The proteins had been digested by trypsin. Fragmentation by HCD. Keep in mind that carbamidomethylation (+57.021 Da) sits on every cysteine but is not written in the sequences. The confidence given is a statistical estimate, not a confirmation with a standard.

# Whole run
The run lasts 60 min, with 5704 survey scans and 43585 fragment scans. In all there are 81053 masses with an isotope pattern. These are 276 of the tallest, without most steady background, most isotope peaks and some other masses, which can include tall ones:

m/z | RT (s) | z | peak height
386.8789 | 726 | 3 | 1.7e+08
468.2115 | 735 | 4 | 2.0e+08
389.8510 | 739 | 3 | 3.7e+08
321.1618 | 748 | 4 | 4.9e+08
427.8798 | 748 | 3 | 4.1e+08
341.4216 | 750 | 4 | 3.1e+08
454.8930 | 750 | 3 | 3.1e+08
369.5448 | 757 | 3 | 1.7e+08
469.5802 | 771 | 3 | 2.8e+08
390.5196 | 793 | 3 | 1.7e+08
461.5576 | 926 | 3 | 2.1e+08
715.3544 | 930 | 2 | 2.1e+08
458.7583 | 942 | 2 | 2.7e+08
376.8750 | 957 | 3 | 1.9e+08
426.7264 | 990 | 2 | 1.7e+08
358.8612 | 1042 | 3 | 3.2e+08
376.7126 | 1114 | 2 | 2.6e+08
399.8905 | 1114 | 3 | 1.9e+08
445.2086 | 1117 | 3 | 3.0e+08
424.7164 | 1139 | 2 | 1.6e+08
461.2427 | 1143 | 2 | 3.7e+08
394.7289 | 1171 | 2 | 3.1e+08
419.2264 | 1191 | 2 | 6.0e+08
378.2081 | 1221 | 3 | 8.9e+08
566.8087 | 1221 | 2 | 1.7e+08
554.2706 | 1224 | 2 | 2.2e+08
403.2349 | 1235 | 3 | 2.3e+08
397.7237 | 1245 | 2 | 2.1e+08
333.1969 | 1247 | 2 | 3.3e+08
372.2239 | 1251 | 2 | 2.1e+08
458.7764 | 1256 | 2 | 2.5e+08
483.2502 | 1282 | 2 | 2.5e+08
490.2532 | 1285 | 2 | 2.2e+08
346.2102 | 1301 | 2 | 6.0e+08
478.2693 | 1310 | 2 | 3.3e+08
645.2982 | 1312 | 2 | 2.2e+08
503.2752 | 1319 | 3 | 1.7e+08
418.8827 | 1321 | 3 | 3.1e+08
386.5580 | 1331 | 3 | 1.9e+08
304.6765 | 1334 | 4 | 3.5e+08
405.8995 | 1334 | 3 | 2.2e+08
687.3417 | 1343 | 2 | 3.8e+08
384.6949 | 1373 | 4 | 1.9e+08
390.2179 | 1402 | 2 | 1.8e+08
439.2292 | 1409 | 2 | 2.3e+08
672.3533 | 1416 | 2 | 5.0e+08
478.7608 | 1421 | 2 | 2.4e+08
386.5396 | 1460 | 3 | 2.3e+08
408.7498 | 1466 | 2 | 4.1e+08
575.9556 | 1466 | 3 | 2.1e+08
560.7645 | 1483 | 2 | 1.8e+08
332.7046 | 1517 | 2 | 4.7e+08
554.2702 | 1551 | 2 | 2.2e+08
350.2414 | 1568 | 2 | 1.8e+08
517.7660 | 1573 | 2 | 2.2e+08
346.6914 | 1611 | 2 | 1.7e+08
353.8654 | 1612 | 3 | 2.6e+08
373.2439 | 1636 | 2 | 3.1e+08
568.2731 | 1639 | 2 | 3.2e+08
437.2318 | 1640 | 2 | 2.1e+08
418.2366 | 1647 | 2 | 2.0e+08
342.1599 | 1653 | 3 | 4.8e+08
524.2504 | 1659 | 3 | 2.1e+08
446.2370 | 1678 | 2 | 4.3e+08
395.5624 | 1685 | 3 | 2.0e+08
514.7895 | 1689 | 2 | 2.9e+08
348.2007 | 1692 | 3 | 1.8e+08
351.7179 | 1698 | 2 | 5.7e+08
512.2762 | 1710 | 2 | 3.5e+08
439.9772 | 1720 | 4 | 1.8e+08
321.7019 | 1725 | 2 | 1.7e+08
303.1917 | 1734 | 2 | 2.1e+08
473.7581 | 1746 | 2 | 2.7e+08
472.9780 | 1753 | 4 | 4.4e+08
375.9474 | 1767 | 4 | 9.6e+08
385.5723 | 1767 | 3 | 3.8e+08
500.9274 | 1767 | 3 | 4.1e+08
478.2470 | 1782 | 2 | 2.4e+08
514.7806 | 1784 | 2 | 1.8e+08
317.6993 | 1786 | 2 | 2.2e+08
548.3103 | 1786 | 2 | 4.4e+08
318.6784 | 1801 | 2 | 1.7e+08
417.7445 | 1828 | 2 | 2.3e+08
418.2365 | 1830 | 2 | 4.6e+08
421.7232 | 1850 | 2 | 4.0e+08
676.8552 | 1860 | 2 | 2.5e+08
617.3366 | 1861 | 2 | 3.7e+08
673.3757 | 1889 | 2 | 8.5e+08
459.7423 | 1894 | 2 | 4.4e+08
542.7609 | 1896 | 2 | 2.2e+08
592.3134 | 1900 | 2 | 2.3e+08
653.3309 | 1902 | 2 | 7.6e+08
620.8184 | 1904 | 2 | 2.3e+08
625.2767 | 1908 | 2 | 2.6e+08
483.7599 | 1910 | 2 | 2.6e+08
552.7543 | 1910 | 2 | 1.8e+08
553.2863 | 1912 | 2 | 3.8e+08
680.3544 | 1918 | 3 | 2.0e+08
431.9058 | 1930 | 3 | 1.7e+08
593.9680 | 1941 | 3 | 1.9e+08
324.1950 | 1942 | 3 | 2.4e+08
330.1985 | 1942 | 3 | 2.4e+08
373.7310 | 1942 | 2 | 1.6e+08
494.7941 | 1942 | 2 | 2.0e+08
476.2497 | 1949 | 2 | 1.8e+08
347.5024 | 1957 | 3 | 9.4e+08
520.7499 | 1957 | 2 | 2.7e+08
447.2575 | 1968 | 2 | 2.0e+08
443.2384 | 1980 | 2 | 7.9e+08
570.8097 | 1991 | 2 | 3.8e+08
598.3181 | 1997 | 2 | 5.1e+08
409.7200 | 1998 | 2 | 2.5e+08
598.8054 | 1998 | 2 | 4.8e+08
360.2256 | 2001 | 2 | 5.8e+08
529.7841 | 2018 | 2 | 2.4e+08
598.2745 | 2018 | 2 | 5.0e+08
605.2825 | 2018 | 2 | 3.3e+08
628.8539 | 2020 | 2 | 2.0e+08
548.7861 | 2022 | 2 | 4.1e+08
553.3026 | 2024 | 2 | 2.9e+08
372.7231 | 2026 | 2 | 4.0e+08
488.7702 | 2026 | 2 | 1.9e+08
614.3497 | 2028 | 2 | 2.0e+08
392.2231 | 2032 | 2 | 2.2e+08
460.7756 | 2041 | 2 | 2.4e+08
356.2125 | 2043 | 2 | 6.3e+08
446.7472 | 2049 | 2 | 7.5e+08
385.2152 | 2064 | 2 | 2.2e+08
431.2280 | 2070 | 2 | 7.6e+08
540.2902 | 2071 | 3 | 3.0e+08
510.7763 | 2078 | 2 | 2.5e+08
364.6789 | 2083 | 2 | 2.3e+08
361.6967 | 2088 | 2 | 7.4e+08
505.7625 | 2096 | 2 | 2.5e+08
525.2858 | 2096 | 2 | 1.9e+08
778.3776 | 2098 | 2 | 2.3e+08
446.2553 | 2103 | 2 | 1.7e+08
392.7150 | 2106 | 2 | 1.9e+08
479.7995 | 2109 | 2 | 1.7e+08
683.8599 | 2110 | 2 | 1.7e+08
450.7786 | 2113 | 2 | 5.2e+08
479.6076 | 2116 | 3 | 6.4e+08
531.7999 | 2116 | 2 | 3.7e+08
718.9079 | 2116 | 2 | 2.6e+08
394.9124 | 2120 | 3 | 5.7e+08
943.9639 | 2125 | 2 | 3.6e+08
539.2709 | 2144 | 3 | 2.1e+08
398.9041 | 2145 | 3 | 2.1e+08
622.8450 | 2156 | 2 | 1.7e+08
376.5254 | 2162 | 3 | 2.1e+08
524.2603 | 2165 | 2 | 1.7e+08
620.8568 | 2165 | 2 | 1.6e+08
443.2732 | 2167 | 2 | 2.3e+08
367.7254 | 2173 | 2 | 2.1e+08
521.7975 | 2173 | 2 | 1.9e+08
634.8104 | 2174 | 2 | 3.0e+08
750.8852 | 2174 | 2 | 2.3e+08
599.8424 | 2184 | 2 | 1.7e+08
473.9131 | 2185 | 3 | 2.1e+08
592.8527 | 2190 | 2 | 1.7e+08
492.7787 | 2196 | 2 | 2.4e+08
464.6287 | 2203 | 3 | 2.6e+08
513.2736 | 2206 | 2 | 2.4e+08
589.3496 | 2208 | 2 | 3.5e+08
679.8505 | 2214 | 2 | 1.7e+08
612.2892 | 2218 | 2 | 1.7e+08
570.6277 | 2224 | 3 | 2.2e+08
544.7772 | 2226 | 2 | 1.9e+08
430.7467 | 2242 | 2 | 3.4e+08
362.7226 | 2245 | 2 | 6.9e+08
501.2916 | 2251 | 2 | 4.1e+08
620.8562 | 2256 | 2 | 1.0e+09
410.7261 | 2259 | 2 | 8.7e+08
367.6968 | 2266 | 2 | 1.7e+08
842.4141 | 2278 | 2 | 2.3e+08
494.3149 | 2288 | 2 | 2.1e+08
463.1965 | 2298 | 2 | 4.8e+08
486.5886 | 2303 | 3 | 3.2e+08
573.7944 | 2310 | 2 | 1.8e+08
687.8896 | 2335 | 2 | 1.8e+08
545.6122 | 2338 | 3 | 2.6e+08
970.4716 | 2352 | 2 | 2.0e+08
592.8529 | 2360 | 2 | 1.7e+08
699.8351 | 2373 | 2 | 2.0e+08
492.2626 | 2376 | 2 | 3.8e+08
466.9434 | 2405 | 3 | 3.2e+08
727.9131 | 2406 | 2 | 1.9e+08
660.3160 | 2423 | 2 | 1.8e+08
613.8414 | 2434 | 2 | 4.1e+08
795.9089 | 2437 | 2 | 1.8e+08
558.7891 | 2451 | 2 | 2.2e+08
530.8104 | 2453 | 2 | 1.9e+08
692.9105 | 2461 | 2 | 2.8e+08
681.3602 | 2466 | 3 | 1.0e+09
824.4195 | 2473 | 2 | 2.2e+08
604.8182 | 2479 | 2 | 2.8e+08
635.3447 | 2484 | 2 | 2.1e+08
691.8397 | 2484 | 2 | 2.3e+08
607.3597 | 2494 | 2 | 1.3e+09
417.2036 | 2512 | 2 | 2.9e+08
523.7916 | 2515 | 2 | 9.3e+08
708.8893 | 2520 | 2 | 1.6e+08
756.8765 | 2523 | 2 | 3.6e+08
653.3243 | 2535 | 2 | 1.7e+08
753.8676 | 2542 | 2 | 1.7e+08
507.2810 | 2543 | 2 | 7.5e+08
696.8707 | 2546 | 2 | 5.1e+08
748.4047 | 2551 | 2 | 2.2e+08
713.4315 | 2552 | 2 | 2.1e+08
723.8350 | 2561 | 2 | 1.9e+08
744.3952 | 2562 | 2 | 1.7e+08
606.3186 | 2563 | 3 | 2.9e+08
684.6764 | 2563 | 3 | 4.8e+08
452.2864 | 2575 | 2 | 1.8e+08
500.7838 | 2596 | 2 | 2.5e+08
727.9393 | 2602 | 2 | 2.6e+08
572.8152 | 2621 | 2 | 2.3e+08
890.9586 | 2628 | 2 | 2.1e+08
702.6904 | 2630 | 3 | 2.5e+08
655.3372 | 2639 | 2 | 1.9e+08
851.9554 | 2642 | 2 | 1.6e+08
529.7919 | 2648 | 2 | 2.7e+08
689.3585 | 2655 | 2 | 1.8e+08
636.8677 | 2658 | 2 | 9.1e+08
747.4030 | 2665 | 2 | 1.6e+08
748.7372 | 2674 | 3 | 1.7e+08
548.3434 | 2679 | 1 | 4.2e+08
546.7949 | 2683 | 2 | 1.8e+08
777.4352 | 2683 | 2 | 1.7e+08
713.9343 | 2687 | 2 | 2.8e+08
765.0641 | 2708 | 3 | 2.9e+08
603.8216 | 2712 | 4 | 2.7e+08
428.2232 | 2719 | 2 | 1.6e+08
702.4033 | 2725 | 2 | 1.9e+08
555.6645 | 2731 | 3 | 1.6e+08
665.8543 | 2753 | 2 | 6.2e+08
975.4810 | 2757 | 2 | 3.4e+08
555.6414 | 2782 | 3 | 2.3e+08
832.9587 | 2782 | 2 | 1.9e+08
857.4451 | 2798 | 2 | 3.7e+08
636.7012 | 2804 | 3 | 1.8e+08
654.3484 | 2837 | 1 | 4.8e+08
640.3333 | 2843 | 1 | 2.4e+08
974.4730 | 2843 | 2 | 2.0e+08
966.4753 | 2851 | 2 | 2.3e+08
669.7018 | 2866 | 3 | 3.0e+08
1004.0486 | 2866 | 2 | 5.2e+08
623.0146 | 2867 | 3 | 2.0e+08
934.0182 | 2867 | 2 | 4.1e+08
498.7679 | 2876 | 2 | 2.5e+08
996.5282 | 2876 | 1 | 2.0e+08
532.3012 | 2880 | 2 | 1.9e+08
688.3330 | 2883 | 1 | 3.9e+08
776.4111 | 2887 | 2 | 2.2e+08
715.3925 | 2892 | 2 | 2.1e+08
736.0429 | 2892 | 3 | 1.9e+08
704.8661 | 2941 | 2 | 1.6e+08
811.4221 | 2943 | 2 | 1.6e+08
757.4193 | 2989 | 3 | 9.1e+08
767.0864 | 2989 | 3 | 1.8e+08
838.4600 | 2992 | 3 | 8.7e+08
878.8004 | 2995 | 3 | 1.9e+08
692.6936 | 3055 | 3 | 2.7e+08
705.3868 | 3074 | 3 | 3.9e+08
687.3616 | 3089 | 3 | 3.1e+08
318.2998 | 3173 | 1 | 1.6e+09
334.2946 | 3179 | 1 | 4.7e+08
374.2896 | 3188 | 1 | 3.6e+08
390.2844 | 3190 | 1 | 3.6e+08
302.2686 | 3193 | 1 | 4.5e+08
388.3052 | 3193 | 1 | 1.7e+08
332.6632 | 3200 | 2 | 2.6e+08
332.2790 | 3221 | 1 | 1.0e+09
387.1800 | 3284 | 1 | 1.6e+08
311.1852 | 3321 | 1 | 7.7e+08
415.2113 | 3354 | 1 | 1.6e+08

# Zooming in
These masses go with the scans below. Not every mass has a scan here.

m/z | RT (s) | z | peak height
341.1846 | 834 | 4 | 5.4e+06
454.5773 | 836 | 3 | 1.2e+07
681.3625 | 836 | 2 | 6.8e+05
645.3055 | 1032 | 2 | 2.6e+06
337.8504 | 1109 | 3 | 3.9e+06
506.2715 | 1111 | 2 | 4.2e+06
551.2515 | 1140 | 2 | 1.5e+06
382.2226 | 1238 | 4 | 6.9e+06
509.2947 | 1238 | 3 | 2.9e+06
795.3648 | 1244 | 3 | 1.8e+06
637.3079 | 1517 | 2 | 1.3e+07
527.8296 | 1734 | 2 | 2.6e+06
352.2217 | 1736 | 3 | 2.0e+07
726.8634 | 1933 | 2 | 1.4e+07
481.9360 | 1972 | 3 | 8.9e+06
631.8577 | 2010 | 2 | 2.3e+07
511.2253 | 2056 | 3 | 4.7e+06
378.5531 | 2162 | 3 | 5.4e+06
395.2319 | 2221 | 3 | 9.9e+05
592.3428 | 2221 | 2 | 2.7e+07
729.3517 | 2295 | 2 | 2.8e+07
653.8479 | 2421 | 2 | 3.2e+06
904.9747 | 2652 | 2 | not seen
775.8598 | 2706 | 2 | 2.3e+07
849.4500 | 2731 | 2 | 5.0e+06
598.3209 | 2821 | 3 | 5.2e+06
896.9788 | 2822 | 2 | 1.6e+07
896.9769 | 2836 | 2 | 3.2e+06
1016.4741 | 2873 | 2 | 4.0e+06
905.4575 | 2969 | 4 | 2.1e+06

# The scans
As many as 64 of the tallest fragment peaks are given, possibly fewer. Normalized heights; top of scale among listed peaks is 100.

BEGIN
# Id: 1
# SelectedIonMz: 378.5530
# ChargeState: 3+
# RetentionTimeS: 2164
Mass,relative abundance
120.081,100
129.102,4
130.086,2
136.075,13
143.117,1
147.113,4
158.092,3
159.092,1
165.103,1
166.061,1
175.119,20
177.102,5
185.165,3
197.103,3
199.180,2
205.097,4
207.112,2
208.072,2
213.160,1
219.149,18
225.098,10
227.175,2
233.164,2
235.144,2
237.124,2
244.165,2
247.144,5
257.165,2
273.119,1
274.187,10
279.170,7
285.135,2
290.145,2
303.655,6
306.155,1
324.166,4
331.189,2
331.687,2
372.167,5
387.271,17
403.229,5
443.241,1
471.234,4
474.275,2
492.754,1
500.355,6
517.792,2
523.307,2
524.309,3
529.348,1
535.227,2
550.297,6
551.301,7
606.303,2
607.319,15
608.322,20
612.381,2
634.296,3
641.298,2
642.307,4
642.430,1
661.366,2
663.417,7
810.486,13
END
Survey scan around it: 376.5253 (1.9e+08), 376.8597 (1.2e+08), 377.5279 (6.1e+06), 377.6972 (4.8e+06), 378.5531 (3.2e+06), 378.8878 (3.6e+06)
Assignments: 175.119 -> y1 | 274.187 -> y2 | 387.271 -> y3 | 500.355 -> y4 | 663.417 -> y5 | 810.486 -> y6 | 474.275 -> y7^2 | 517.792 -> y8^2 | 324.166 -> b3 | 471.234 -> b4 | 634.296 -> b5 | 158.092 -> y1-NH3 | 306.155 -> b3-H2O | 443.241 -> a4 | 606.303 -> a5 | 185.165 -> internal LV-CO | 197.103 -> internal SH-CO | 199.180 -> internal LL-CO | 213.160 -> internal LV | 225.098 -> internal SH | 227.175 -> internal LL | 285.135 -> internal HF | 372.167 -> internal SHF | 535.227 -> internal SHFY | 120.081 -> Imm-F | 136.075 -> Imm-Y
Assignment: VSHFYLLVR
Match probability: 99%

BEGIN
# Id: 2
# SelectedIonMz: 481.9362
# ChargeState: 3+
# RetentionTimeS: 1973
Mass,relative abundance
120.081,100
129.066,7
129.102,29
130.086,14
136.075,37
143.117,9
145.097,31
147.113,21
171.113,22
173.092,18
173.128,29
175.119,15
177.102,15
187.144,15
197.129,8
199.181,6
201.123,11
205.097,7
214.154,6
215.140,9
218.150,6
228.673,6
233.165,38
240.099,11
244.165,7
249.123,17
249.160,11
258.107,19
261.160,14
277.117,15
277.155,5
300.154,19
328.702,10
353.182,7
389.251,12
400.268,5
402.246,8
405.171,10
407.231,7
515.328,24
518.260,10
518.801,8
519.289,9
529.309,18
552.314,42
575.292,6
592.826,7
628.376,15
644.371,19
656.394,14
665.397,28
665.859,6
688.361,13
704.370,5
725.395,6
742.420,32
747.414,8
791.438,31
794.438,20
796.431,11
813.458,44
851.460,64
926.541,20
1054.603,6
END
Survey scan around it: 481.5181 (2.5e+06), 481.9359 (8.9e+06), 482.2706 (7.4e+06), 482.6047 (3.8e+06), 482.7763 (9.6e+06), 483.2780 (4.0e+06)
Assignments: 147.113 -> y1 | 244.165 -> y2 | 400.268 -> y3 | 529.309 -> y4 | 628.376 -> y5 | 742.420 -> y6 | 813.458 -> y7 | 407.231 -> y7^2 | 926.541 -> y8 | 1054.603 -> y9 | 665.859 -> y11^2 | 261.160 -> b2 | 518.260 -> b4 | 129.102 -> y1-H2O | 130.086 -> y1-NH3 | 725.395 -> y6-NH3 | 796.431 -> y7-NH3 | 518.801 -> y9-H2O^2 | 519.289 -> y9-NH3^2 | 233.165 -> a2 | 120.081 -> Imm-F
Assignment: LFEQIANVERPK
Match probability: 99%

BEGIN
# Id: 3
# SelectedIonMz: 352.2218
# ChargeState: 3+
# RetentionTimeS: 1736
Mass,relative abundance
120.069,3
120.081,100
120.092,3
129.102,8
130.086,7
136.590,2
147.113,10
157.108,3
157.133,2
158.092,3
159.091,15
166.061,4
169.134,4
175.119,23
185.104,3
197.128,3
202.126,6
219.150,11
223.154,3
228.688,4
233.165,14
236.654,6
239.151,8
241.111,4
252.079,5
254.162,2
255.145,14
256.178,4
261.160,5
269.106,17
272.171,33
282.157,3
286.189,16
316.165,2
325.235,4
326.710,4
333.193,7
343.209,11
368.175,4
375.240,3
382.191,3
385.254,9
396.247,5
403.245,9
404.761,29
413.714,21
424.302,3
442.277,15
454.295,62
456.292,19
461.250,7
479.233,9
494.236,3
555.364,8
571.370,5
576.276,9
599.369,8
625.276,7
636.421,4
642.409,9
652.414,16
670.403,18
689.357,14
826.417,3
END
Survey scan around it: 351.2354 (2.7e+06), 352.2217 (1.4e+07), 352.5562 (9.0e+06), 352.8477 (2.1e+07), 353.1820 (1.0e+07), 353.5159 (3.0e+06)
Assignments: 175.119 -> y1 | 272.171 -> y2 | 136.590 -> y2^2 | 385.254 -> y3 | 456.292 -> y4 | 555.364 -> y5 | 652.414 -> y6 | 326.710 -> y6^2 | 404.761 -> y7^2 | 454.295 -> y8^2 | 403.245 -> b3 | 202.126 -> b3^2 | 599.369 -> b5 | 670.403 -> b6 | 157.108 -> y1-H2O | 158.092 -> y1-NH3 | 254.162 -> y2-H2O | 255.145 -> y2-NH3 | 396.247 -> y7-NH3^2 | 219.150 -> a2 | 571.370 -> a5 | 642.409 -> a6 | 169.134 -> internal PV-CO | 197.128 -> internal PV | 256.178 -> internal VR | 120.081 -> Imm-F
Assignment: FVRPVALPR
Match probability: 99%

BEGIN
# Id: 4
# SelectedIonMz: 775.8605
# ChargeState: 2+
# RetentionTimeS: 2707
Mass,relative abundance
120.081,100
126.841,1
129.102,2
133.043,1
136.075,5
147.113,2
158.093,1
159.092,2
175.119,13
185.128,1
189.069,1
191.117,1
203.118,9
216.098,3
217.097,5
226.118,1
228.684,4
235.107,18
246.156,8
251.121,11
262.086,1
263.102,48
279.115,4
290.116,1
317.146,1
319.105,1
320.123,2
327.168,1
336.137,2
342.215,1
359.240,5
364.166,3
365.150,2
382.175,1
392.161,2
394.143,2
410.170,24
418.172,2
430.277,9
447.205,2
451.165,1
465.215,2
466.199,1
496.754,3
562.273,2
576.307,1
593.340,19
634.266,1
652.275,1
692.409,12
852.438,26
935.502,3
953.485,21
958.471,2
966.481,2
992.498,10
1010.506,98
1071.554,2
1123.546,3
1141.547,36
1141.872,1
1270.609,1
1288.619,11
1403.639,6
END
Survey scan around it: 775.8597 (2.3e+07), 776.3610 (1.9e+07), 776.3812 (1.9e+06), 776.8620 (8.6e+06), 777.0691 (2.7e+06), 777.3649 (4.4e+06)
Assignments: 175.119 -> y1 | 246.156 -> y2 | 359.240 -> y3 | 430.277 -> y4 | 593.340 -> y5 | 692.409 -> y6 | 852.438 -> y7 | 953.485 -> y8 | 1010.506 -> y9 | 1141.547 -> y10 | 1288.619 -> y11 | 1403.639 -> y12 | 263.102 -> b2 | 410.170 -> b3 | 158.093 -> y1-NH3 | 342.215 -> y3-NH3 | 992.498 -> y9-H2O | 496.754 -> y9-H2O^2 | 1123.546 -> y10-H2O | 562.273 -> y10-H2O^2 | 1270.609 -> y11-H2O | 392.161 -> b3-H2O | 235.107 -> a2 | 382.175 -> a3 | 185.128 -> internal AL | 189.069 -> internal MG | 251.121 -> internal FM-CO | 262.086 -> internal TC | 279.115 -> internal FM | 290.116 -> internal MGT | 319.105 -> internal GTC | 336.137 -> internal FMG | 394.143 -> internal DFM | 418.172 -> internal GTCV | 451.165 -> internal DFMG | 120.081 -> Imm-F | 133.043 -> Imm-C(cam) | 136.075 -> Imm-Y
Assignment: FDFMGTCVYALAR
Match probability: 99%

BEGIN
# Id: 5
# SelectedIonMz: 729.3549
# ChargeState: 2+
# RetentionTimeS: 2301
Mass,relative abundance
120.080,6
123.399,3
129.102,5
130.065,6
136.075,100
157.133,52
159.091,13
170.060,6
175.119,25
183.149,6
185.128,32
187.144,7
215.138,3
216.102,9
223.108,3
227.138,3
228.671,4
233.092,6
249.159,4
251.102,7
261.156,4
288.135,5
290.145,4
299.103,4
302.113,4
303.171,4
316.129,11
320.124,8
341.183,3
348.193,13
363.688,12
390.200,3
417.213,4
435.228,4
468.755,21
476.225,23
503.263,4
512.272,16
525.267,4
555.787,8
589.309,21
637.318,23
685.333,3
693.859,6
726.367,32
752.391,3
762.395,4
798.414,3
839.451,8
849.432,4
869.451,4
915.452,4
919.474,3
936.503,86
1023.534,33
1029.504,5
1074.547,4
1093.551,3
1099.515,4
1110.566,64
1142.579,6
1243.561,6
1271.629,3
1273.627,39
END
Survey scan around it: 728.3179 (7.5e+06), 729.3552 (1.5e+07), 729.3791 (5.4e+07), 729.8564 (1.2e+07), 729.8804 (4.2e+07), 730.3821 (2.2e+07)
Assignments: 261.156 -> y2 | 525.267 -> y4 | 752.391 -> y6 | 915.452 -> y7 | 1029.504 -> y8 | 1142.579 -> y9 | 1271.629 -> y10 | 316.129 -> b2 | 129.102 -> y1-H2O | 288.135 -> a2 | 136.075 -> Imm-Y | 159.091 -> Imm-W
Assignment: WEINYNLTYNK
Match probability: 99%

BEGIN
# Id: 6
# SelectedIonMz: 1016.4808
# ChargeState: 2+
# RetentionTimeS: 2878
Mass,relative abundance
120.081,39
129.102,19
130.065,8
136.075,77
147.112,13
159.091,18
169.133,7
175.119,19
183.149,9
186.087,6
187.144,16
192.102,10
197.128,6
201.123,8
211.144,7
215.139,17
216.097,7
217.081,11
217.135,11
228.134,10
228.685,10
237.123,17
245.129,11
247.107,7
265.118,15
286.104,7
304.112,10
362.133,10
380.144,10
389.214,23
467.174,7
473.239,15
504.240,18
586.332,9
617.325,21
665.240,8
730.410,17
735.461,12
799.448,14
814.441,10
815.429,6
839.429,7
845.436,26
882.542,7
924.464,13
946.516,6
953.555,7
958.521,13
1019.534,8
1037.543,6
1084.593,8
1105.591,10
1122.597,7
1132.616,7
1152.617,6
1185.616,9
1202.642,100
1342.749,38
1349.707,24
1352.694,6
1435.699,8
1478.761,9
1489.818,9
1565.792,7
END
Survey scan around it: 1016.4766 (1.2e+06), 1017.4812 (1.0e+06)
Assignments: 147.112 -> y1 | 389.214 -> y4 | 504.240 -> y5 | 617.325 -> y6 | 730.410 -> y7 | 845.436 -> y8 | 958.521 -> y9 | 1105.591 -> y10 | 1202.642 -> y11 | 1349.707 -> y12 | 1478.761 -> y13 | 1565.792 -> y14 | 265.118 -> b2 | 380.144 -> b3 | 467.174 -> b4 | 129.102 -> y1-H2O | 1185.616 -> y11-NH3 | 247.107 -> b2-H2O | 362.133 -> b3-H2O | 665.240 -> b6-H2O | 237.123 -> a2 | 186.087 -> internal GQ | 217.081 -> internal TD | 217.135 -> internal FP-CO | 245.129 -> internal FP | 286.104 -> internal TDS-H2O | 304.112 -> internal TDS | 473.239 -> internal PFID | 120.081 -> Imm-F | 136.075 -> Imm-Y
Assignment: YTDSSEFPFIDILDGGQK
Match probability: 99%

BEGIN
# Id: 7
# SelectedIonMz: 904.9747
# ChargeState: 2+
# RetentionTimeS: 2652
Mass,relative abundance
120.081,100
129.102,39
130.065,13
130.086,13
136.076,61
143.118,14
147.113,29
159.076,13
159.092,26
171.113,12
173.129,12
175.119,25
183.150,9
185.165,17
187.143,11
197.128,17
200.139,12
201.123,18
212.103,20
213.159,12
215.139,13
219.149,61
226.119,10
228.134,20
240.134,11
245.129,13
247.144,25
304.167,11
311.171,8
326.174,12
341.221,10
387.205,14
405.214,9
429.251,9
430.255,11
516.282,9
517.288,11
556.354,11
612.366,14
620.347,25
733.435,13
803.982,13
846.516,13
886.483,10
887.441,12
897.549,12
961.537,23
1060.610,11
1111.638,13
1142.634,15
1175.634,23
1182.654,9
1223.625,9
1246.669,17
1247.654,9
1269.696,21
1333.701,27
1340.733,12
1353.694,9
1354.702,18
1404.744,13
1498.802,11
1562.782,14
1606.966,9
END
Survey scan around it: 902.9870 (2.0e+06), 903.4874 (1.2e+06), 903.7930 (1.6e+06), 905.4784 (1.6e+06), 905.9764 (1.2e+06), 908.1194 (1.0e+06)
Assignments: 147.113 -> y1 | 620.347 -> y6 | 733.435 -> y7 | 846.516 -> y8 | 961.537 -> y9 | 1060.610 -> y10 | 1175.634 -> y11 | 1246.669 -> y12 | 1333.701 -> y13 | 1404.744 -> y14 | 247.144 -> b2 | 304.167 -> b3 | 405.214 -> b4 | 129.102 -> y1-H2O | 130.086 -> y1-NH3 | 1111.638 -> y11-CH4SO | 1498.802 -> y16-CH4SO | 387.205 -> b4-H2O | 219.149 -> a2 | 120.081 -> Imm-F
Assignment: FVGTASADVDLLGM[Oxidation]VGIK
Match probability: 99%

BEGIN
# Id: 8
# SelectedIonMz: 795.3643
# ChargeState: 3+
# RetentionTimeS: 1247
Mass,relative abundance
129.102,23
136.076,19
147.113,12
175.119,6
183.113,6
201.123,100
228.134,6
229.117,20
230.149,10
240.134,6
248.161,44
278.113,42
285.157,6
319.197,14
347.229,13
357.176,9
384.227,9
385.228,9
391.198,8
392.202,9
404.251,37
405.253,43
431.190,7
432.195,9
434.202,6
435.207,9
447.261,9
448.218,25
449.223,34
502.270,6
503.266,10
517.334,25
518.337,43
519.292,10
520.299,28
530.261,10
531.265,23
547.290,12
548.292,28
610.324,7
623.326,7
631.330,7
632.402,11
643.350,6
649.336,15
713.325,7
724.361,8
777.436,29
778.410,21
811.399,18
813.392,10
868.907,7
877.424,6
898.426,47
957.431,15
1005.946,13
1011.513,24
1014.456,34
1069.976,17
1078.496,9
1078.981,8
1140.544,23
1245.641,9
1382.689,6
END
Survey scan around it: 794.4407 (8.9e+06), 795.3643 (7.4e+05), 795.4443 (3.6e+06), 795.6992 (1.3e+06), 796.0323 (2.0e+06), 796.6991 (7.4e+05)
Assignments: 147.113 -> y1 | 248.161 -> y2 | 319.197 -> y3 | 447.261 -> y4 | 610.324 -> y5 | 724.361 -> y6 | 811.399 -> y7 | 898.426 -> y8 | 1011.513 -> y9 | 1140.544 -> y10 | 1382.689 -> y12 | 813.392 -> y14^2 | 877.424 -> y15^2 | 957.431 -> y16^2 | 1014.456 -> y17^2 | 1078.496 -> y18^2 | 229.117 -> b2 | 357.176 -> b3 | 129.102 -> y1-H2O | 230.149 -> y2-H2O | 868.907 -> y15-NH3^2 | 1005.946 -> y17-NH3^2 | 1069.976 -> y18-NH3^2 | 201.123 -> a2 | 278.113 -> internal NY | 136.076 -> Imm-Y
Assignment: DLQNCQNENKELSSNYQATK
Match probability: 99%

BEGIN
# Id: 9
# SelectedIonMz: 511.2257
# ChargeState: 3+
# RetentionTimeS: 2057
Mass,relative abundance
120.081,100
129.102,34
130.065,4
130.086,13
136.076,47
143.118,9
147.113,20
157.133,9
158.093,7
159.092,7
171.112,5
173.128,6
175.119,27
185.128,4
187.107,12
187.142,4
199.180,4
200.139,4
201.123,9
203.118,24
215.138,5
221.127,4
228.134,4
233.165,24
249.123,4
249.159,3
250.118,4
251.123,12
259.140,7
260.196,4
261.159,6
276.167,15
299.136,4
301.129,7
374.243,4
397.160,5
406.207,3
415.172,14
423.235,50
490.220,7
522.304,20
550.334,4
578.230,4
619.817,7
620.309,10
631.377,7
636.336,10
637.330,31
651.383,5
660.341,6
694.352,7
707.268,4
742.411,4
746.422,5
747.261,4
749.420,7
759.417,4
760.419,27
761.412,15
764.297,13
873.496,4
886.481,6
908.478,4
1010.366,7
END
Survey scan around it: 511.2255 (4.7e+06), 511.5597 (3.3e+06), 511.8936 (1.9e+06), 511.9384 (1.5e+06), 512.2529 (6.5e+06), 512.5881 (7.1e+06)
Assignments: 175.119 -> y1 | 276.167 -> y2 | 423.235 -> y3 | 522.304 -> y4 | 637.330 -> y5 | 415.172 -> b3 | 578.230 -> b4 | 764.297 -> b6 | 1010.366 -> b8 | 158.093 -> y1-NH3 | 259.140 -> y2-NH3 | 406.207 -> y3-NH3 | 203.118 -> y3-H2O^2 | 620.309 -> y5-NH3 | 397.160 -> b3-H2O | 250.118 -> a2 | 221.127 -> internal FT-CO | 249.123 -> internal FT | 301.129 -> internal YH | 120.081 -> Imm-F | 136.076 -> Imm-Y
Assignment: NYHYEGMDVFTR
Match probability: 99%

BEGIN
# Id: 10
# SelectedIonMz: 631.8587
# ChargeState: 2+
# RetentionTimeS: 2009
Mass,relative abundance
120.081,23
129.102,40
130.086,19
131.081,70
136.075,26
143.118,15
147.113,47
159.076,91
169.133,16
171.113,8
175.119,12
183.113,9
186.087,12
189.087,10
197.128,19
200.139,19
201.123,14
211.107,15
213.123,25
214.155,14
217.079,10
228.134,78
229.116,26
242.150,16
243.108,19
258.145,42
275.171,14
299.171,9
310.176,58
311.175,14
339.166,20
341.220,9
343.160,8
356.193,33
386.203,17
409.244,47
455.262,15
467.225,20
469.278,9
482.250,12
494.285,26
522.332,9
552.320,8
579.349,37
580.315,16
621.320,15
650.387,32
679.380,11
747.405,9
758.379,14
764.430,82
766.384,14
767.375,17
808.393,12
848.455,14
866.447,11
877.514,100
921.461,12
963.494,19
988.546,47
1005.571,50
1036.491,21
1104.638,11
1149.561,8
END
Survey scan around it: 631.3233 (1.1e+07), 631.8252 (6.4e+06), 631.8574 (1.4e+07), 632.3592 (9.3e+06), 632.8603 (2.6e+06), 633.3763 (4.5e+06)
Assignments: 147.113 -> y1 | 310.176 -> y2 | 409.244 -> y3 | 522.332 -> y4 | 579.349 -> y5 | 650.387 -> y6 | 764.430 -> y7 | 877.514 -> y8 | 1005.571 -> y9 | 1104.638 -> y10 | 159.076 -> b2 | 258.145 -> b3 | 386.203 -> b4 | 129.102 -> y1-H2O | 130.086 -> y1-NH3 | 747.405 -> y7-NH3 | 988.546 -> y9-NH3 | 131.081 -> a2 | 143.118 -> internal AV-CO | 171.113 -> internal AV | 186.087 -> internal NA | 200.139 -> internal VQ-CO | 214.155 -> internal QL-CO | 228.134 -> internal VQ | 242.150 -> internal QL | 243.108 -> internal NAG | 299.171 -> internal AVQ | 341.220 -> internal VQL | 356.193 -> internal QLN | 455.262 -> internal VQLN | 136.075 -> Imm-Y
Assignment: SAVQLNAGIVYK
Match probability: 75%

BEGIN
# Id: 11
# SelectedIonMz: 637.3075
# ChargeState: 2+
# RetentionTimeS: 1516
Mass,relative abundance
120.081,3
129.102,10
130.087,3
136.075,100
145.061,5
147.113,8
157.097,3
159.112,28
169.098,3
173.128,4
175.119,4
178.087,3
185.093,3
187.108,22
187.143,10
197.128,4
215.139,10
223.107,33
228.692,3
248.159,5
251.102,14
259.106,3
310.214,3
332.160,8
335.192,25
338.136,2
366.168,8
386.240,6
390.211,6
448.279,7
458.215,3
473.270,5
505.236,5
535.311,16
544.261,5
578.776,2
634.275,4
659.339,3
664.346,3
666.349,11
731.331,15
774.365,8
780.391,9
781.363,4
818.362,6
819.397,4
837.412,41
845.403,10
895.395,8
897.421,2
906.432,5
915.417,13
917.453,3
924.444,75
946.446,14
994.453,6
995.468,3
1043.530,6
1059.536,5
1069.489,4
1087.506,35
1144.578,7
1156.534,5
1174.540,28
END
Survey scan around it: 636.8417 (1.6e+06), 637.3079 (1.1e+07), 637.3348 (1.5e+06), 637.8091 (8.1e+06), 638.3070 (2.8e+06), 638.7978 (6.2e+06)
Assignments: 147.113 -> y1 | 248.159 -> y2 | 335.192 -> y3 | 448.279 -> y4 | 535.311 -> y5 | 666.349 -> y6 | 780.391 -> y7 | 837.412 -> y8 | 924.444 -> y9 | 1087.506 -> y10 | 544.261 -> y10^2 | 1174.540 -> y11 | 187.108 -> b2 | 129.102 -> y1-H2O | 130.087 -> y1-NH3 | 819.397 -> y8-H2O | 906.432 -> y9-H2O | 1069.489 -> y10-H2O | 1156.534 -> y11-H2O | 169.098 -> b2-H2O | 332.160 -> b3-H2O | 159.112 -> a2 | 145.061 -> internal SG | 223.107 -> internal SY-CO | 251.102 -> internal SY | 259.106 -> internal SGN | 338.136 -> internal SYS | 136.075 -> Imm-Y
Assignment: VSYSGNMSISTK
Match probability: 99%

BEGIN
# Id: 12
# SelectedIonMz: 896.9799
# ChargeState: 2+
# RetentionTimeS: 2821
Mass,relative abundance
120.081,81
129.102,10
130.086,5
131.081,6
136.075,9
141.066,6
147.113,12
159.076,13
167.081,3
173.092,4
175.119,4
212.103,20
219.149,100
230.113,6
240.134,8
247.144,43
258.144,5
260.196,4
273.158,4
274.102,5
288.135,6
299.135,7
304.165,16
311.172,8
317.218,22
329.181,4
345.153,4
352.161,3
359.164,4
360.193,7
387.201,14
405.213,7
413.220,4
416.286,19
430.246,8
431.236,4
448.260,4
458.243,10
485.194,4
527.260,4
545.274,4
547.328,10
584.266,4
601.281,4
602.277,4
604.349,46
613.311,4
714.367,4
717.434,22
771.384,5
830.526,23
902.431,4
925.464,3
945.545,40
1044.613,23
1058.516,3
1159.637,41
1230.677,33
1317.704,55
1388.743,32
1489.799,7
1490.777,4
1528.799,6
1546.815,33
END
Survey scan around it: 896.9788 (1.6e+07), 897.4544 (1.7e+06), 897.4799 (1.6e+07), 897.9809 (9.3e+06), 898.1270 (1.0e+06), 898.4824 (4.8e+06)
Against scan 7, the neutral mass is about 15.99 Da lighter. Recurring here: scan 7's b2, b3, b4 and y1. Moved by the same mass: scan 7's y6 to 604.349, y7 to 717.434, y9 to 945.545, y10 to 1044.613, y11 to 1159.637.
Assignments: 147.113 -> y1 | 260.196 -> y2 | 317.218 -> y3 | 416.286 -> y4 | 547.328 -> y5 | 604.349 -> y6 | 717.434 -> y7 | 945.545 -> y9 | 1044.613 -> y10 | 1159.637 -> y11 | 1230.677 -> y12 | 1317.704 -> y13 | 1388.743 -> y14 | 1489.799 -> y15 | 1546.815 -> y16 | 247.144 -> b2 | 304.165 -> b3 | 405.213 -> b4 | 129.102 -> y1-H2O | 130.086 -> y1-NH3 | 1528.799 -> y16-H2O | 387.201 -> b4-H2O | 458.243 -> b5-H2O | 545.274 -> b6-H2O | 1058.516 -> b11-H2O | 219.149 -> a2 | 131.081 -> internal GT-CO | 141.066 -> internal GT-H2O | 159.076 -> internal GT | 173.092 -> internal TA | 212.103 -> internal GTA-H2O | 230.113 -> internal GTA | 240.134 -> internal VGT-H2O | 258.144 -> internal VGT | 274.102 -> internal SAD | 329.181 -> internal VGTA | 120.081 -> Imm-F
Assignment: FVGTASADVDLLGMVGIK
Match probability: 99%

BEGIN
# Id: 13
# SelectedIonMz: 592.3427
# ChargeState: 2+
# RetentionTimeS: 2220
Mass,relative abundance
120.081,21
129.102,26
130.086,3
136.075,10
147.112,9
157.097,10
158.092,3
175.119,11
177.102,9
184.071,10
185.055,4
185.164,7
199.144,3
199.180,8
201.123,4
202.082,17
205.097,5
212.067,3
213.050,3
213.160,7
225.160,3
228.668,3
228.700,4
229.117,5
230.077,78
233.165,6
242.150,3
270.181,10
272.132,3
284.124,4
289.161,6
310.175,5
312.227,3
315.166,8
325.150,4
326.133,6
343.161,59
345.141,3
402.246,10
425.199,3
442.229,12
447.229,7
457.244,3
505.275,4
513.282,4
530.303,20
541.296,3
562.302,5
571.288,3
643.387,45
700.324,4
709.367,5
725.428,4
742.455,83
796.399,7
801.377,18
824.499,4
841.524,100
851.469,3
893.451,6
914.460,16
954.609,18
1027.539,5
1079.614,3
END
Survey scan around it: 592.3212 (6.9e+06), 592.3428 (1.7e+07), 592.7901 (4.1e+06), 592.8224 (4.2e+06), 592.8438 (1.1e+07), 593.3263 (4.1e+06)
Assignments: 175.119 -> y1 | 289.161 -> y2 | 402.246 -> y3 | 530.303 -> y4 | 643.387 -> y5 | 742.455 -> y6 | 841.524 -> y7 | 954.609 -> y8 | 230.077 -> b2 | 343.161 -> b3 | 442.229 -> b4 | 541.296 -> b5 | 158.092 -> y1-NH3 | 272.132 -> y2-NH3 | 513.282 -> y4-NH3 | 725.428 -> y6-NH3 | 824.499 -> y7-NH3 | 212.067 -> b2-H2O | 213.050 -> b2-NH3 | 325.150 -> b3-H2O | 326.133 -> b3-NH3 | 425.199 -> b4-NH3 | 202.082 -> a2 | 315.166 -> a3 | 185.164 -> internal IV-CO | 199.144 -> internal VV | 201.123 -> internal DI-CO | 213.160 -> internal IV | 229.117 -> internal DI | 242.150 -> internal LQ | 312.227 -> internal IVV
Assignment: NDIVVLQLNR
Match probability: 99%

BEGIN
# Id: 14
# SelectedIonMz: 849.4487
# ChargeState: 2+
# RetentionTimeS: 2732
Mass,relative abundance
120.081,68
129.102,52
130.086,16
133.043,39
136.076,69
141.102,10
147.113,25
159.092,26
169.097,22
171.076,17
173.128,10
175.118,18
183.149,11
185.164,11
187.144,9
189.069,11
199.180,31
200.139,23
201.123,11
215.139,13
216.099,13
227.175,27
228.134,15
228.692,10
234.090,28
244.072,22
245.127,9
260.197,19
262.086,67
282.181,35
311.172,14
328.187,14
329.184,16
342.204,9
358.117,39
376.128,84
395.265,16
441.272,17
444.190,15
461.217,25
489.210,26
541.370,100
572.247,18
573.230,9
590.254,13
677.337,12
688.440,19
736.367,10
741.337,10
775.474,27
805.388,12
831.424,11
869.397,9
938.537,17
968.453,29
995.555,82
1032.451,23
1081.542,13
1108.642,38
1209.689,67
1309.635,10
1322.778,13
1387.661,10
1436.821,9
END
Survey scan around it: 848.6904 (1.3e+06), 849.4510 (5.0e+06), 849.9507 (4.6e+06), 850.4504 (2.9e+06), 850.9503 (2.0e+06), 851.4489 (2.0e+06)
Assignments: 147.113 -> y1 | 260.197 -> y2 | 541.370 -> y5 | 688.440 -> y6 | 775.474 -> y7 | 938.537 -> y8 | 995.555 -> y9 | 1108.642 -> y10 | 1209.689 -> y11 | 1322.778 -> y12 | 1436.821 -> y13 | 262.086 -> b2 | 376.128 -> b3 | 489.210 -> b4 | 590.254 -> b5 | 129.102 -> y1-H2O | 130.086 -> y1-NH3 | 244.072 -> b2-H2O | 358.117 -> b3-H2O | 572.247 -> b5-H2O | 573.230 -> b5-NH3 | 133.043 -> a1 | 234.090 -> a2 | 461.217 -> a4 | 141.102 -> internal PA-CO | 169.097 -> internal PA | 187.144 -> internal IT-CO | 199.180 -> internal LI-CO | 200.139 -> internal NI-CO | 215.139 -> internal IT | 216.099 -> internal TN | 227.175 -> internal LI | 228.134 -> internal NI | 245.127 -> internal FP | 282.181 -> internal PAL | 311.172 -> internal TNI-H2O | 329.184 -> internal TNI | 395.265 -> internal PALI | 120.081 -> Imm-F | 136.076 -> Imm-Y
Assignment: CTNITLGYSFPALIK
Match probability: 99%

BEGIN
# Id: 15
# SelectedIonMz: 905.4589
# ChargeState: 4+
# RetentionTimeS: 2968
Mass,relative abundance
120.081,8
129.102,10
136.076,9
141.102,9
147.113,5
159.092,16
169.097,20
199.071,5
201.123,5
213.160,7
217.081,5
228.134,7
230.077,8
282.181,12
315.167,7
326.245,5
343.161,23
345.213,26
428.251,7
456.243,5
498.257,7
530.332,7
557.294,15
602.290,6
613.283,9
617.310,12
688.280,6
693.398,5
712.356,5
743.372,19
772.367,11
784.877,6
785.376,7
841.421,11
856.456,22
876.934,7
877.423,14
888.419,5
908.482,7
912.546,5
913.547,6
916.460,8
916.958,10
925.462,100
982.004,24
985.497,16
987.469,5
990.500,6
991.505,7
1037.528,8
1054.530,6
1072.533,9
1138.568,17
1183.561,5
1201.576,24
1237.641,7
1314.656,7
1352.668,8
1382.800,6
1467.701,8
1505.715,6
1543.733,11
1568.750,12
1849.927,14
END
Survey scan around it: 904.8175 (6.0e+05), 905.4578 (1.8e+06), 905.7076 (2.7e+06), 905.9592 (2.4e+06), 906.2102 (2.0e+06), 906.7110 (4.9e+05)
Assignments: 147.113 -> y1 | 345.213 -> y3 | 530.332 -> y5 | 693.398 -> y6 | 908.482 -> y8 | 1037.528 -> y9 | 1138.568 -> y10 | 1237.641 -> y11 | 1352.668 -> y12 | 1467.701 -> y13 | 1568.750 -> y14 | 784.877 -> y14^2 | 841.421 -> y15^2 | 876.934 -> y16^2 | 1849.927 -> y17 | 925.462 -> y17^2 | 617.310 -> y17^3 | 982.004 -> y18^2 | 428.251 -> b4 | 557.294 -> b5 | 743.372 -> b6 | 856.456 -> b7 | 985.497 -> b8 | 1072.533 -> b9 | 1201.576 -> b10 | 1314.656 -> b11 | 1543.733 -> b13 | 772.367 -> b13^2 | 129.102 -> y1-H2O | 916.460 -> y17-H2O^2 | 916.958 -> y17-NH3^2 | 1054.530 -> b9-H2O | 1183.561 -> b10-H2O | 141.102 -> internal PA-CO | 169.097 -> internal PA | 199.071 -> internal ES-H2O | 201.123 -> internal VT | 217.081 -> internal ES | 228.134 -> internal LN | 230.077 -> internal ND | 282.181 -> internal IPA | 343.161 -> internal LND | 456.243 -> internal LNDI | 498.257 -> internal PALTD | 613.283 -> internal PALTDD | 136.076 -> Imm-Y | 159.092 -> Imm-W | 785.376 -> y14^2 13C
Assignment: KEVAEWIESELNDIIPALTDDVTENTYGKPTK
Match probability: 99%

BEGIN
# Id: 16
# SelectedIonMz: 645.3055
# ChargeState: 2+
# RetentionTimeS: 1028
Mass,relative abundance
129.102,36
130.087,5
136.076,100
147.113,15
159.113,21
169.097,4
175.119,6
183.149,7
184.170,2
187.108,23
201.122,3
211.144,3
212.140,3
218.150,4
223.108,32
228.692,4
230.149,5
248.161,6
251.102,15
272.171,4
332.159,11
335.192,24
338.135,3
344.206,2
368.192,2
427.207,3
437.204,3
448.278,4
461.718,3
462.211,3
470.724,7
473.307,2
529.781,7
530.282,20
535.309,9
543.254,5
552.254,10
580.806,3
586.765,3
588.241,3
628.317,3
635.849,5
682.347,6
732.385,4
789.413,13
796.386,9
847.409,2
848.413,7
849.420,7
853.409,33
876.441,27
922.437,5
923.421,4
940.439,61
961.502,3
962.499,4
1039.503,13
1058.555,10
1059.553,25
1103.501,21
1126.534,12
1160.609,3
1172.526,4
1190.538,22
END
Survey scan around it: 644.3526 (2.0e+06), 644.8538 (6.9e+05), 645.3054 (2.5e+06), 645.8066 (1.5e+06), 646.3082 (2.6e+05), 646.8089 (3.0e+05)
Against scan 11, the neutral mass is about 16.00 Da heavier. Shared peaks include that scan's b2, y1, y2, y3, y4 and y5. Shifted by that mass: that scan's y6 to 682.347, y7 to 796.386, y8 to 853.409, y9 to 940.439, y10 to 1103.501.
Assignments: 147.113 -> y1 | 248.161 -> y2 | 335.192 -> y3 | 448.278 -> y4 | 535.309 -> y5 | 682.347 -> y6 | 796.386 -> y7 | 853.409 -> y8 | 427.207 -> y8^2 | 940.439 -> y9 | 470.724 -> y9^2 | 1103.501 -> y10 | 552.254 -> y10^2 | 1190.538 -> y11 | 187.108 -> b2 | 437.204 -> b4 | 129.102 -> y1-H2O | 130.087 -> y1-NH3 | 230.149 -> y2-H2O | 732.385 -> y7-CH4SO | 789.413 -> y8-CH4SO | 876.441 -> y9-CH4SO | 922.437 -> y9-H2O | 923.421 -> y9-NH3 | 461.718 -> y9-H2O^2 | 462.211 -> y9-NH3^2 | 1039.503 -> y10-CH4SO | 543.254 -> y10-H2O^2 | 1126.534 -> y11-CH4SO | 1172.526 -> y11-H2O | 586.765 -> y11-H2O^2 | 169.097 -> b2-H2O | 332.159 -> b3-H2O | 159.113 -> a2 | 201.122 -> internal SI | 223.108 -> internal SY-CO | 251.102 -> internal SY | 338.135 -> internal SYS | 136.076 -> Imm-Y
Assignment: VSYSGNM[Oxidation]SISTK
Match probability: 99%

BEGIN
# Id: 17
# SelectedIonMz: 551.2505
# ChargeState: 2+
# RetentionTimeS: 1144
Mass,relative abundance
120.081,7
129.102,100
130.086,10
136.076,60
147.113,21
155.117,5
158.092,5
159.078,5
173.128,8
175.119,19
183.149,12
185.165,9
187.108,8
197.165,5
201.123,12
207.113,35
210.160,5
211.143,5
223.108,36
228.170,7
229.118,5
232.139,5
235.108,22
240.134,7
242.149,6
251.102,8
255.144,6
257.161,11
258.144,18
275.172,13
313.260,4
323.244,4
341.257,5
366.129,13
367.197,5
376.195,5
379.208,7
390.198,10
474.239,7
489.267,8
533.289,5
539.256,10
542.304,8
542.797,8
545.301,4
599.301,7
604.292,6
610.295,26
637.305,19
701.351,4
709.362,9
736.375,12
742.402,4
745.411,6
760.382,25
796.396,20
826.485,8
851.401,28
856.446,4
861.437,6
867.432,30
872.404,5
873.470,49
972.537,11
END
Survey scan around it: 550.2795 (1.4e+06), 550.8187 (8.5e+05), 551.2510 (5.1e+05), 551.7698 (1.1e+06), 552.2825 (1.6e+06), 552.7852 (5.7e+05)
Assignments: 175.119 -> y1 | 232.139 -> y2 | 474.239 -> y4 | 637.305 -> y5 | 736.375 -> y6 | 851.401 -> y7 | 251.102 -> b2 | 366.129 -> b3 | 158.092 -> y1-NH3 | 223.108 -> a2 | 136.076 -> Imm-Y
Assignment: SYDVYNQGR
Match probability: 99%

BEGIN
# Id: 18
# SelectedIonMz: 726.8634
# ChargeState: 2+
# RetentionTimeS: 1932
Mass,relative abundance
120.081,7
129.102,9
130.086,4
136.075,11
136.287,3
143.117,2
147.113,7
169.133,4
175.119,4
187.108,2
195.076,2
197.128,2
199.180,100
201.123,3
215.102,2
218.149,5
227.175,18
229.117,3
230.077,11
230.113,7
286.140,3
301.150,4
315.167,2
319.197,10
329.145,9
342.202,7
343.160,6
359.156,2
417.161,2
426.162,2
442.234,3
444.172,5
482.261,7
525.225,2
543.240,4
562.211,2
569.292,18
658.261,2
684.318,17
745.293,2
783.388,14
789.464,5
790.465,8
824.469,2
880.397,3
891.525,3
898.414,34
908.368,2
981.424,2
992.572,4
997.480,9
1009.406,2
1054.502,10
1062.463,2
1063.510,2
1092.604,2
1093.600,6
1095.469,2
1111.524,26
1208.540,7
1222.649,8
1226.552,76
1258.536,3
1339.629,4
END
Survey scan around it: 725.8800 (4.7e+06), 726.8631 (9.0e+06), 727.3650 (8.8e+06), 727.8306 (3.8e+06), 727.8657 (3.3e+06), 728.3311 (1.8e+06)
Assignments: 147.113 -> y1 | 218.149 -> y2 | 319.197 -> y3 | 482.261 -> y4 | 569.292 -> y5 | 684.318 -> y6 | 783.388 -> y7 | 898.414 -> y8 | 997.480 -> y9 | 1054.502 -> y10 | 1111.524 -> y11 | 1226.552 -> y12 | 1339.629 -> y13 | 227.175 -> b2 | 342.202 -> b3 | 129.102 -> y1-H2O | 130.086 -> y1-NH3 | 201.123 -> y2-NH3 | 880.397 -> y8-H2O | 1208.540 -> y12-H2O | 199.180 -> a2 | 187.108 -> internal VD-CO | 215.102 -> internal VD | 229.117 -> internal ID | 230.077 -> internal DGG | 286.140 -> internal IDG | 329.145 -> internal DGGV | 343.160 -> internal IDGG | 417.161 -> internal DVDS | 136.075 -> Imm-Y
Assignment: LIDGGVDVDSYTAK
Match probability: 99%

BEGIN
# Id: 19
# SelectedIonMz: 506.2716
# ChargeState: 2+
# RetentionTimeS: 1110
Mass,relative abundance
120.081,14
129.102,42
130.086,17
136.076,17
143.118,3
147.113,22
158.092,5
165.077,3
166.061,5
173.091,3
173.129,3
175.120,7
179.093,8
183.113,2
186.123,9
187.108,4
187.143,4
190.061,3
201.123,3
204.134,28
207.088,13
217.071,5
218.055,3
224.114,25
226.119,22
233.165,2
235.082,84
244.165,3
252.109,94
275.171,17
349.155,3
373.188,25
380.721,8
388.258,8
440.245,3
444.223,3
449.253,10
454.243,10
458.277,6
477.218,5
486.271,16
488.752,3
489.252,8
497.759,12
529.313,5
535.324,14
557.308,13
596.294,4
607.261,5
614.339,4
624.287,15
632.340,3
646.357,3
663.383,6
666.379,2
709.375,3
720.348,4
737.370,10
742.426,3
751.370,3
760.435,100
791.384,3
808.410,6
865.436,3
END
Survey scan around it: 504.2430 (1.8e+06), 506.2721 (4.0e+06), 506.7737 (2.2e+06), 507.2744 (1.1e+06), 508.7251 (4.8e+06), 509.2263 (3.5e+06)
Assignments: 147.113 -> y1 | 204.134 -> y2 | 275.171 -> y3 | 388.258 -> y4 | 535.324 -> y5 | 663.383 -> y6 | 760.435 -> y7 | 380.721 -> y7^2 | 449.253 -> y8^2 | 252.109 -> b2 | 477.218 -> b4 | 624.287 -> b5 | 737.370 -> b6 | 808.410 -> b7 | 865.436 -> b8 | 129.102 -> y1-H2O | 130.086 -> y1-NH3 | 186.123 -> y2-H2O | 187.108 -> y2-NH3 | 646.357 -> y6-NH3 | 235.082 -> b2-NH3 | 607.261 -> b5-NH3 | 720.348 -> b6-NH3 | 791.384 -> b7-NH3 | 224.114 -> a2 | 596.294 -> a5 | 709.375 -> a6 | 497.759 -> p-NH3^2 | 226.119 -> internal PQ | 373.188 -> internal PQF | 486.271 -> internal PQFL | 557.308 -> internal PQFLA | 120.081 -> Imm-F
Assignment: NHPQFLAGK
Match probability: 99%

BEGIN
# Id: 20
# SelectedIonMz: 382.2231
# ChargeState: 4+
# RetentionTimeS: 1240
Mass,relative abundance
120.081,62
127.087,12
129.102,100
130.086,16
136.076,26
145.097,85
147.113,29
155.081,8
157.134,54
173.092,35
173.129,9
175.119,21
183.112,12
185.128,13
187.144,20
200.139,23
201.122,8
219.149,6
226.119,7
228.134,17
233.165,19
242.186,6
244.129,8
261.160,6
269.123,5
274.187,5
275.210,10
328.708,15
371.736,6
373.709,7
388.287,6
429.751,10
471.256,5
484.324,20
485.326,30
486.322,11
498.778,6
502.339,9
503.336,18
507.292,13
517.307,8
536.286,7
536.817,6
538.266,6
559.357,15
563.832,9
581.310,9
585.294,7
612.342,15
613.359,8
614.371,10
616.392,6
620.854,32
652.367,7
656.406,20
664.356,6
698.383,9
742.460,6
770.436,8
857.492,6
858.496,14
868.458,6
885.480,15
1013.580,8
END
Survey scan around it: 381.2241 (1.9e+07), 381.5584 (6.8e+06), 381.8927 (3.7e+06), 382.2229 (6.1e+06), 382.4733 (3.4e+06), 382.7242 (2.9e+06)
Assignments: 147.113 -> y1 | 275.210 -> y2 | 502.339 -> y4 | 559.357 -> y5 | 656.406 -> y6 | 328.708 -> y6^2 | 885.480 -> y8 | 1013.580 -> y9 | 507.292 -> y9^2 | 563.832 -> y10^2 | 620.854 -> y11^2 | 173.092 -> b2 | 129.102 -> y1-H2O | 130.086 -> y1-NH3 | 484.324 -> y4-H2O | 868.458 -> y8-NH3 | 498.778 -> y9-NH3^2 | 612.342 -> y11-NH3^2 | 155.081 -> b2-H2O | 145.097 -> a2 | 269.123 -> internal NPG | 471.256 -> internal NLKD
Assignment: TALNLKDNPGNLKK
Match probability: 99%

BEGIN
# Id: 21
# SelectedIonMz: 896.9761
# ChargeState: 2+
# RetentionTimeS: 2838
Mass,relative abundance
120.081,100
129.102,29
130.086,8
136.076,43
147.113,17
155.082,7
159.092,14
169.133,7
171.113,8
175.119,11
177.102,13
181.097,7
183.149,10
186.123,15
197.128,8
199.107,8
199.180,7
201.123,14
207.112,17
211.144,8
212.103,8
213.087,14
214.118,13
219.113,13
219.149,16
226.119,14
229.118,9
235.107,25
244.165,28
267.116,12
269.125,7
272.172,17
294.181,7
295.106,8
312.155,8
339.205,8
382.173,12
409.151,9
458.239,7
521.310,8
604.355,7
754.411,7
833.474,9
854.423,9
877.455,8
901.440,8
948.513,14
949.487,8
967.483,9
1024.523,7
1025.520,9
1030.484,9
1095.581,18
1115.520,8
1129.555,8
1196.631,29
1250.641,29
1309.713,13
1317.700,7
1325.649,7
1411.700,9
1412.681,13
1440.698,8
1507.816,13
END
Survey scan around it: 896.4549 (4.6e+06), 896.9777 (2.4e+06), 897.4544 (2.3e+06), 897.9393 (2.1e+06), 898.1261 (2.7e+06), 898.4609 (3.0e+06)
Same precursor as scan 12 and at about the same time. The peaks in common include that scan's y1, y6 and y13.
Assignments: 147.113 -> y1 | 604.355 -> y6 | 1317.700 -> y13 | 129.102 -> y1-H2O | 130.086 -> y1-NH3 | 458.239 -> b5-H2O | 219.149 -> a2 | 120.081 -> Imm-F
Assignment: FVGTASADVDLLGMVGIK
Match probability: 60%

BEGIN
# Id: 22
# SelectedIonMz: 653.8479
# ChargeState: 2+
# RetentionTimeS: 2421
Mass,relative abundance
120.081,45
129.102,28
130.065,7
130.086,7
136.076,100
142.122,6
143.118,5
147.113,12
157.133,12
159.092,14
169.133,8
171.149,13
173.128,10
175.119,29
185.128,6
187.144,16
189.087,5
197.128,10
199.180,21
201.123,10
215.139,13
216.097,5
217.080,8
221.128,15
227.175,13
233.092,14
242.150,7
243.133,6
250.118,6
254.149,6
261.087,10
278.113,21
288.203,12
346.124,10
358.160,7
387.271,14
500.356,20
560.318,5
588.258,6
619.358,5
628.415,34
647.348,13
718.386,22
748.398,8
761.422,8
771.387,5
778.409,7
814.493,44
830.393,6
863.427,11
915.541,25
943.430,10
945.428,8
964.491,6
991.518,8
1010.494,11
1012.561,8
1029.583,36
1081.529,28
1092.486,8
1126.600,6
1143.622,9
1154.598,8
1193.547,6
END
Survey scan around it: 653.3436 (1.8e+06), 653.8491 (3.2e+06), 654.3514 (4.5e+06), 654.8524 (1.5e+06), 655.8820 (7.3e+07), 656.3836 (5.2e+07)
Assignments: 175.119 -> y1 | 288.203 -> y2 | 387.271 -> y3 | 500.356 -> y4 | 628.415 -> y5 | 814.493 -> y6 | 915.541 -> y7 | 1029.583 -> y8 | 1143.622 -> y9 | 278.113 -> b2 | 1012.561 -> y8-NH3 | 1126.600 -> y9-NH3 | 261.087 -> b2-NH3 | 250.118 -> a2 | 216.097 -> internal NT | 242.150 -> internal QI | 136.076 -> Imm-Y | 159.092 -> Imm-W
Assignment: YNNTWQIVLR
Match probability: 50%
Could also be: YNNTWQIVIR (prob. 50%)
The sequence fits with Ile and with Leu.

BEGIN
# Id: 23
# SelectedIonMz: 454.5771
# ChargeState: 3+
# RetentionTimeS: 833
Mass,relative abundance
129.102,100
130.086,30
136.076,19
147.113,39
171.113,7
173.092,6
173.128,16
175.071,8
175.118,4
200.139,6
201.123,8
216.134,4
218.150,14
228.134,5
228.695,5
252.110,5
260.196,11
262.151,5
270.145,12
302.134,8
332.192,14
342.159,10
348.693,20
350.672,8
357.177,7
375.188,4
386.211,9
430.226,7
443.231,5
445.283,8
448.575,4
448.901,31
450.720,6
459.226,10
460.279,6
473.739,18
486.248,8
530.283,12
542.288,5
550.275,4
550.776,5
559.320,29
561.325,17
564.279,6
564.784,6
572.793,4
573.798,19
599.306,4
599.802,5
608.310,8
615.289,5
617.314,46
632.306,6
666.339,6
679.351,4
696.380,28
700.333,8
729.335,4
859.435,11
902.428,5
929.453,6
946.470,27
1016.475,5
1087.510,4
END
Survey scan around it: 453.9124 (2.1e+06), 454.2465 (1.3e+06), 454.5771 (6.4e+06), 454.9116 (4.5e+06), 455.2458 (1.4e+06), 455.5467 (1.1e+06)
Assignments: 147.113 -> y1 | 218.150 -> y2 | 332.192 -> y3 | 559.320 -> y5 | 696.380 -> y6 | 348.693 -> y6^2 | 859.435 -> y7 | 430.226 -> y7^2 | 946.470 -> y8 | 473.739 -> y8^2 | 530.283 -> y9^2 | 573.798 -> y10^2 | 617.314 -> y11^2 | 216.134 -> b2 | 666.339 -> b6 | 459.226 -> b8^2 | 572.793 -> b10^2 | 608.310 -> b11^2 | 129.102 -> y1-H2O | 130.086 -> y1-NH3 | 200.139 -> y2-H2O | 201.123 -> y2-NH3 | 542.288 -> y5-NH3 | 679.351 -> y6-NH3 | 929.453 -> y8-NH3 | 564.279 -> b10-NH3^2 | 599.306 -> b11-H2O^2 | 599.802 -> b11-NH3^2 | 448.575 -> p-H2O^3 | 448.901 -> p-NH3^3 | 175.071 -> internal SS | 228.134 -> internal NI | 252.110 -> internal HN | 375.188 -> internal SSIS | 136.076 -> Imm-Y | 564.784 -> b10-NH3^2 13C
Assignment: KSSISYHNINAK
Match probability: 99%

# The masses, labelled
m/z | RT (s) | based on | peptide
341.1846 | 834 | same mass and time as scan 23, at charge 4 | KSSISYHNINAK
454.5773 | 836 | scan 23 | KSSISYHNINAK
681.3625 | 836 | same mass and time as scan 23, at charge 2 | KSSISYHNINAK
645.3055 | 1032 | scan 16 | VSYSGNM[Oxidation]SISTK
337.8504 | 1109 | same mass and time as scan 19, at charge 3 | NHPQFLAGK
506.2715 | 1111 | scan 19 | NHPQFLAGK
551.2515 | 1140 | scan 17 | SYDVYNQGR
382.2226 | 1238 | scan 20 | TALNLKDNPGNLKK
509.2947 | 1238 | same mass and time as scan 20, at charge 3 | TALNLKDNPGNLKK
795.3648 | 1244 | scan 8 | DLQNCQNENKELSSNYQATK
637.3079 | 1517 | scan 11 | VSYSGNMSISTK
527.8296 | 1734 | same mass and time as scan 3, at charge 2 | FVRPVALPR
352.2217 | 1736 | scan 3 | FVRPVALPR
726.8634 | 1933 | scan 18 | LIDGGVDVDSYTAK
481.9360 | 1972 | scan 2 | LFEQIANVERPK
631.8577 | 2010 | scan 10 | SAVQLNAGIVYK (uncertain)
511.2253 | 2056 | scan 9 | NYHYEGMDVFTR
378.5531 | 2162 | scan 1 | VSHFYLLVR
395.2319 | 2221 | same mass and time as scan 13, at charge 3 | NDIVVLQLNR
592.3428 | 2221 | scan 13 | NDIVVLQLNR
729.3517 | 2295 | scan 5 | WEINYNLTYNK
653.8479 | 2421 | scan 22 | YNNTWQIVLR (I or L uncertain)
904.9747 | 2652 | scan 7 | FVGTASADVDLLGM[Oxidation]VGIK
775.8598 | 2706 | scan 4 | FDFMGTCVYALAR
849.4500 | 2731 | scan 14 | CTNITLGYSFPALIK
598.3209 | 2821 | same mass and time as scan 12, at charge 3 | FVGTASADVDLLGMVGIK
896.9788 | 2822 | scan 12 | FVGTASADVDLLGMVGIK
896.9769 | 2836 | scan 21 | FVGTASADVDLLGMVGIK (uncertain)
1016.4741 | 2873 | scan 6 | YTDSSEFPFIDILDGGQK
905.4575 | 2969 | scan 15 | KEVAEWIESELNDIIPALTDDVTENTYGKPTK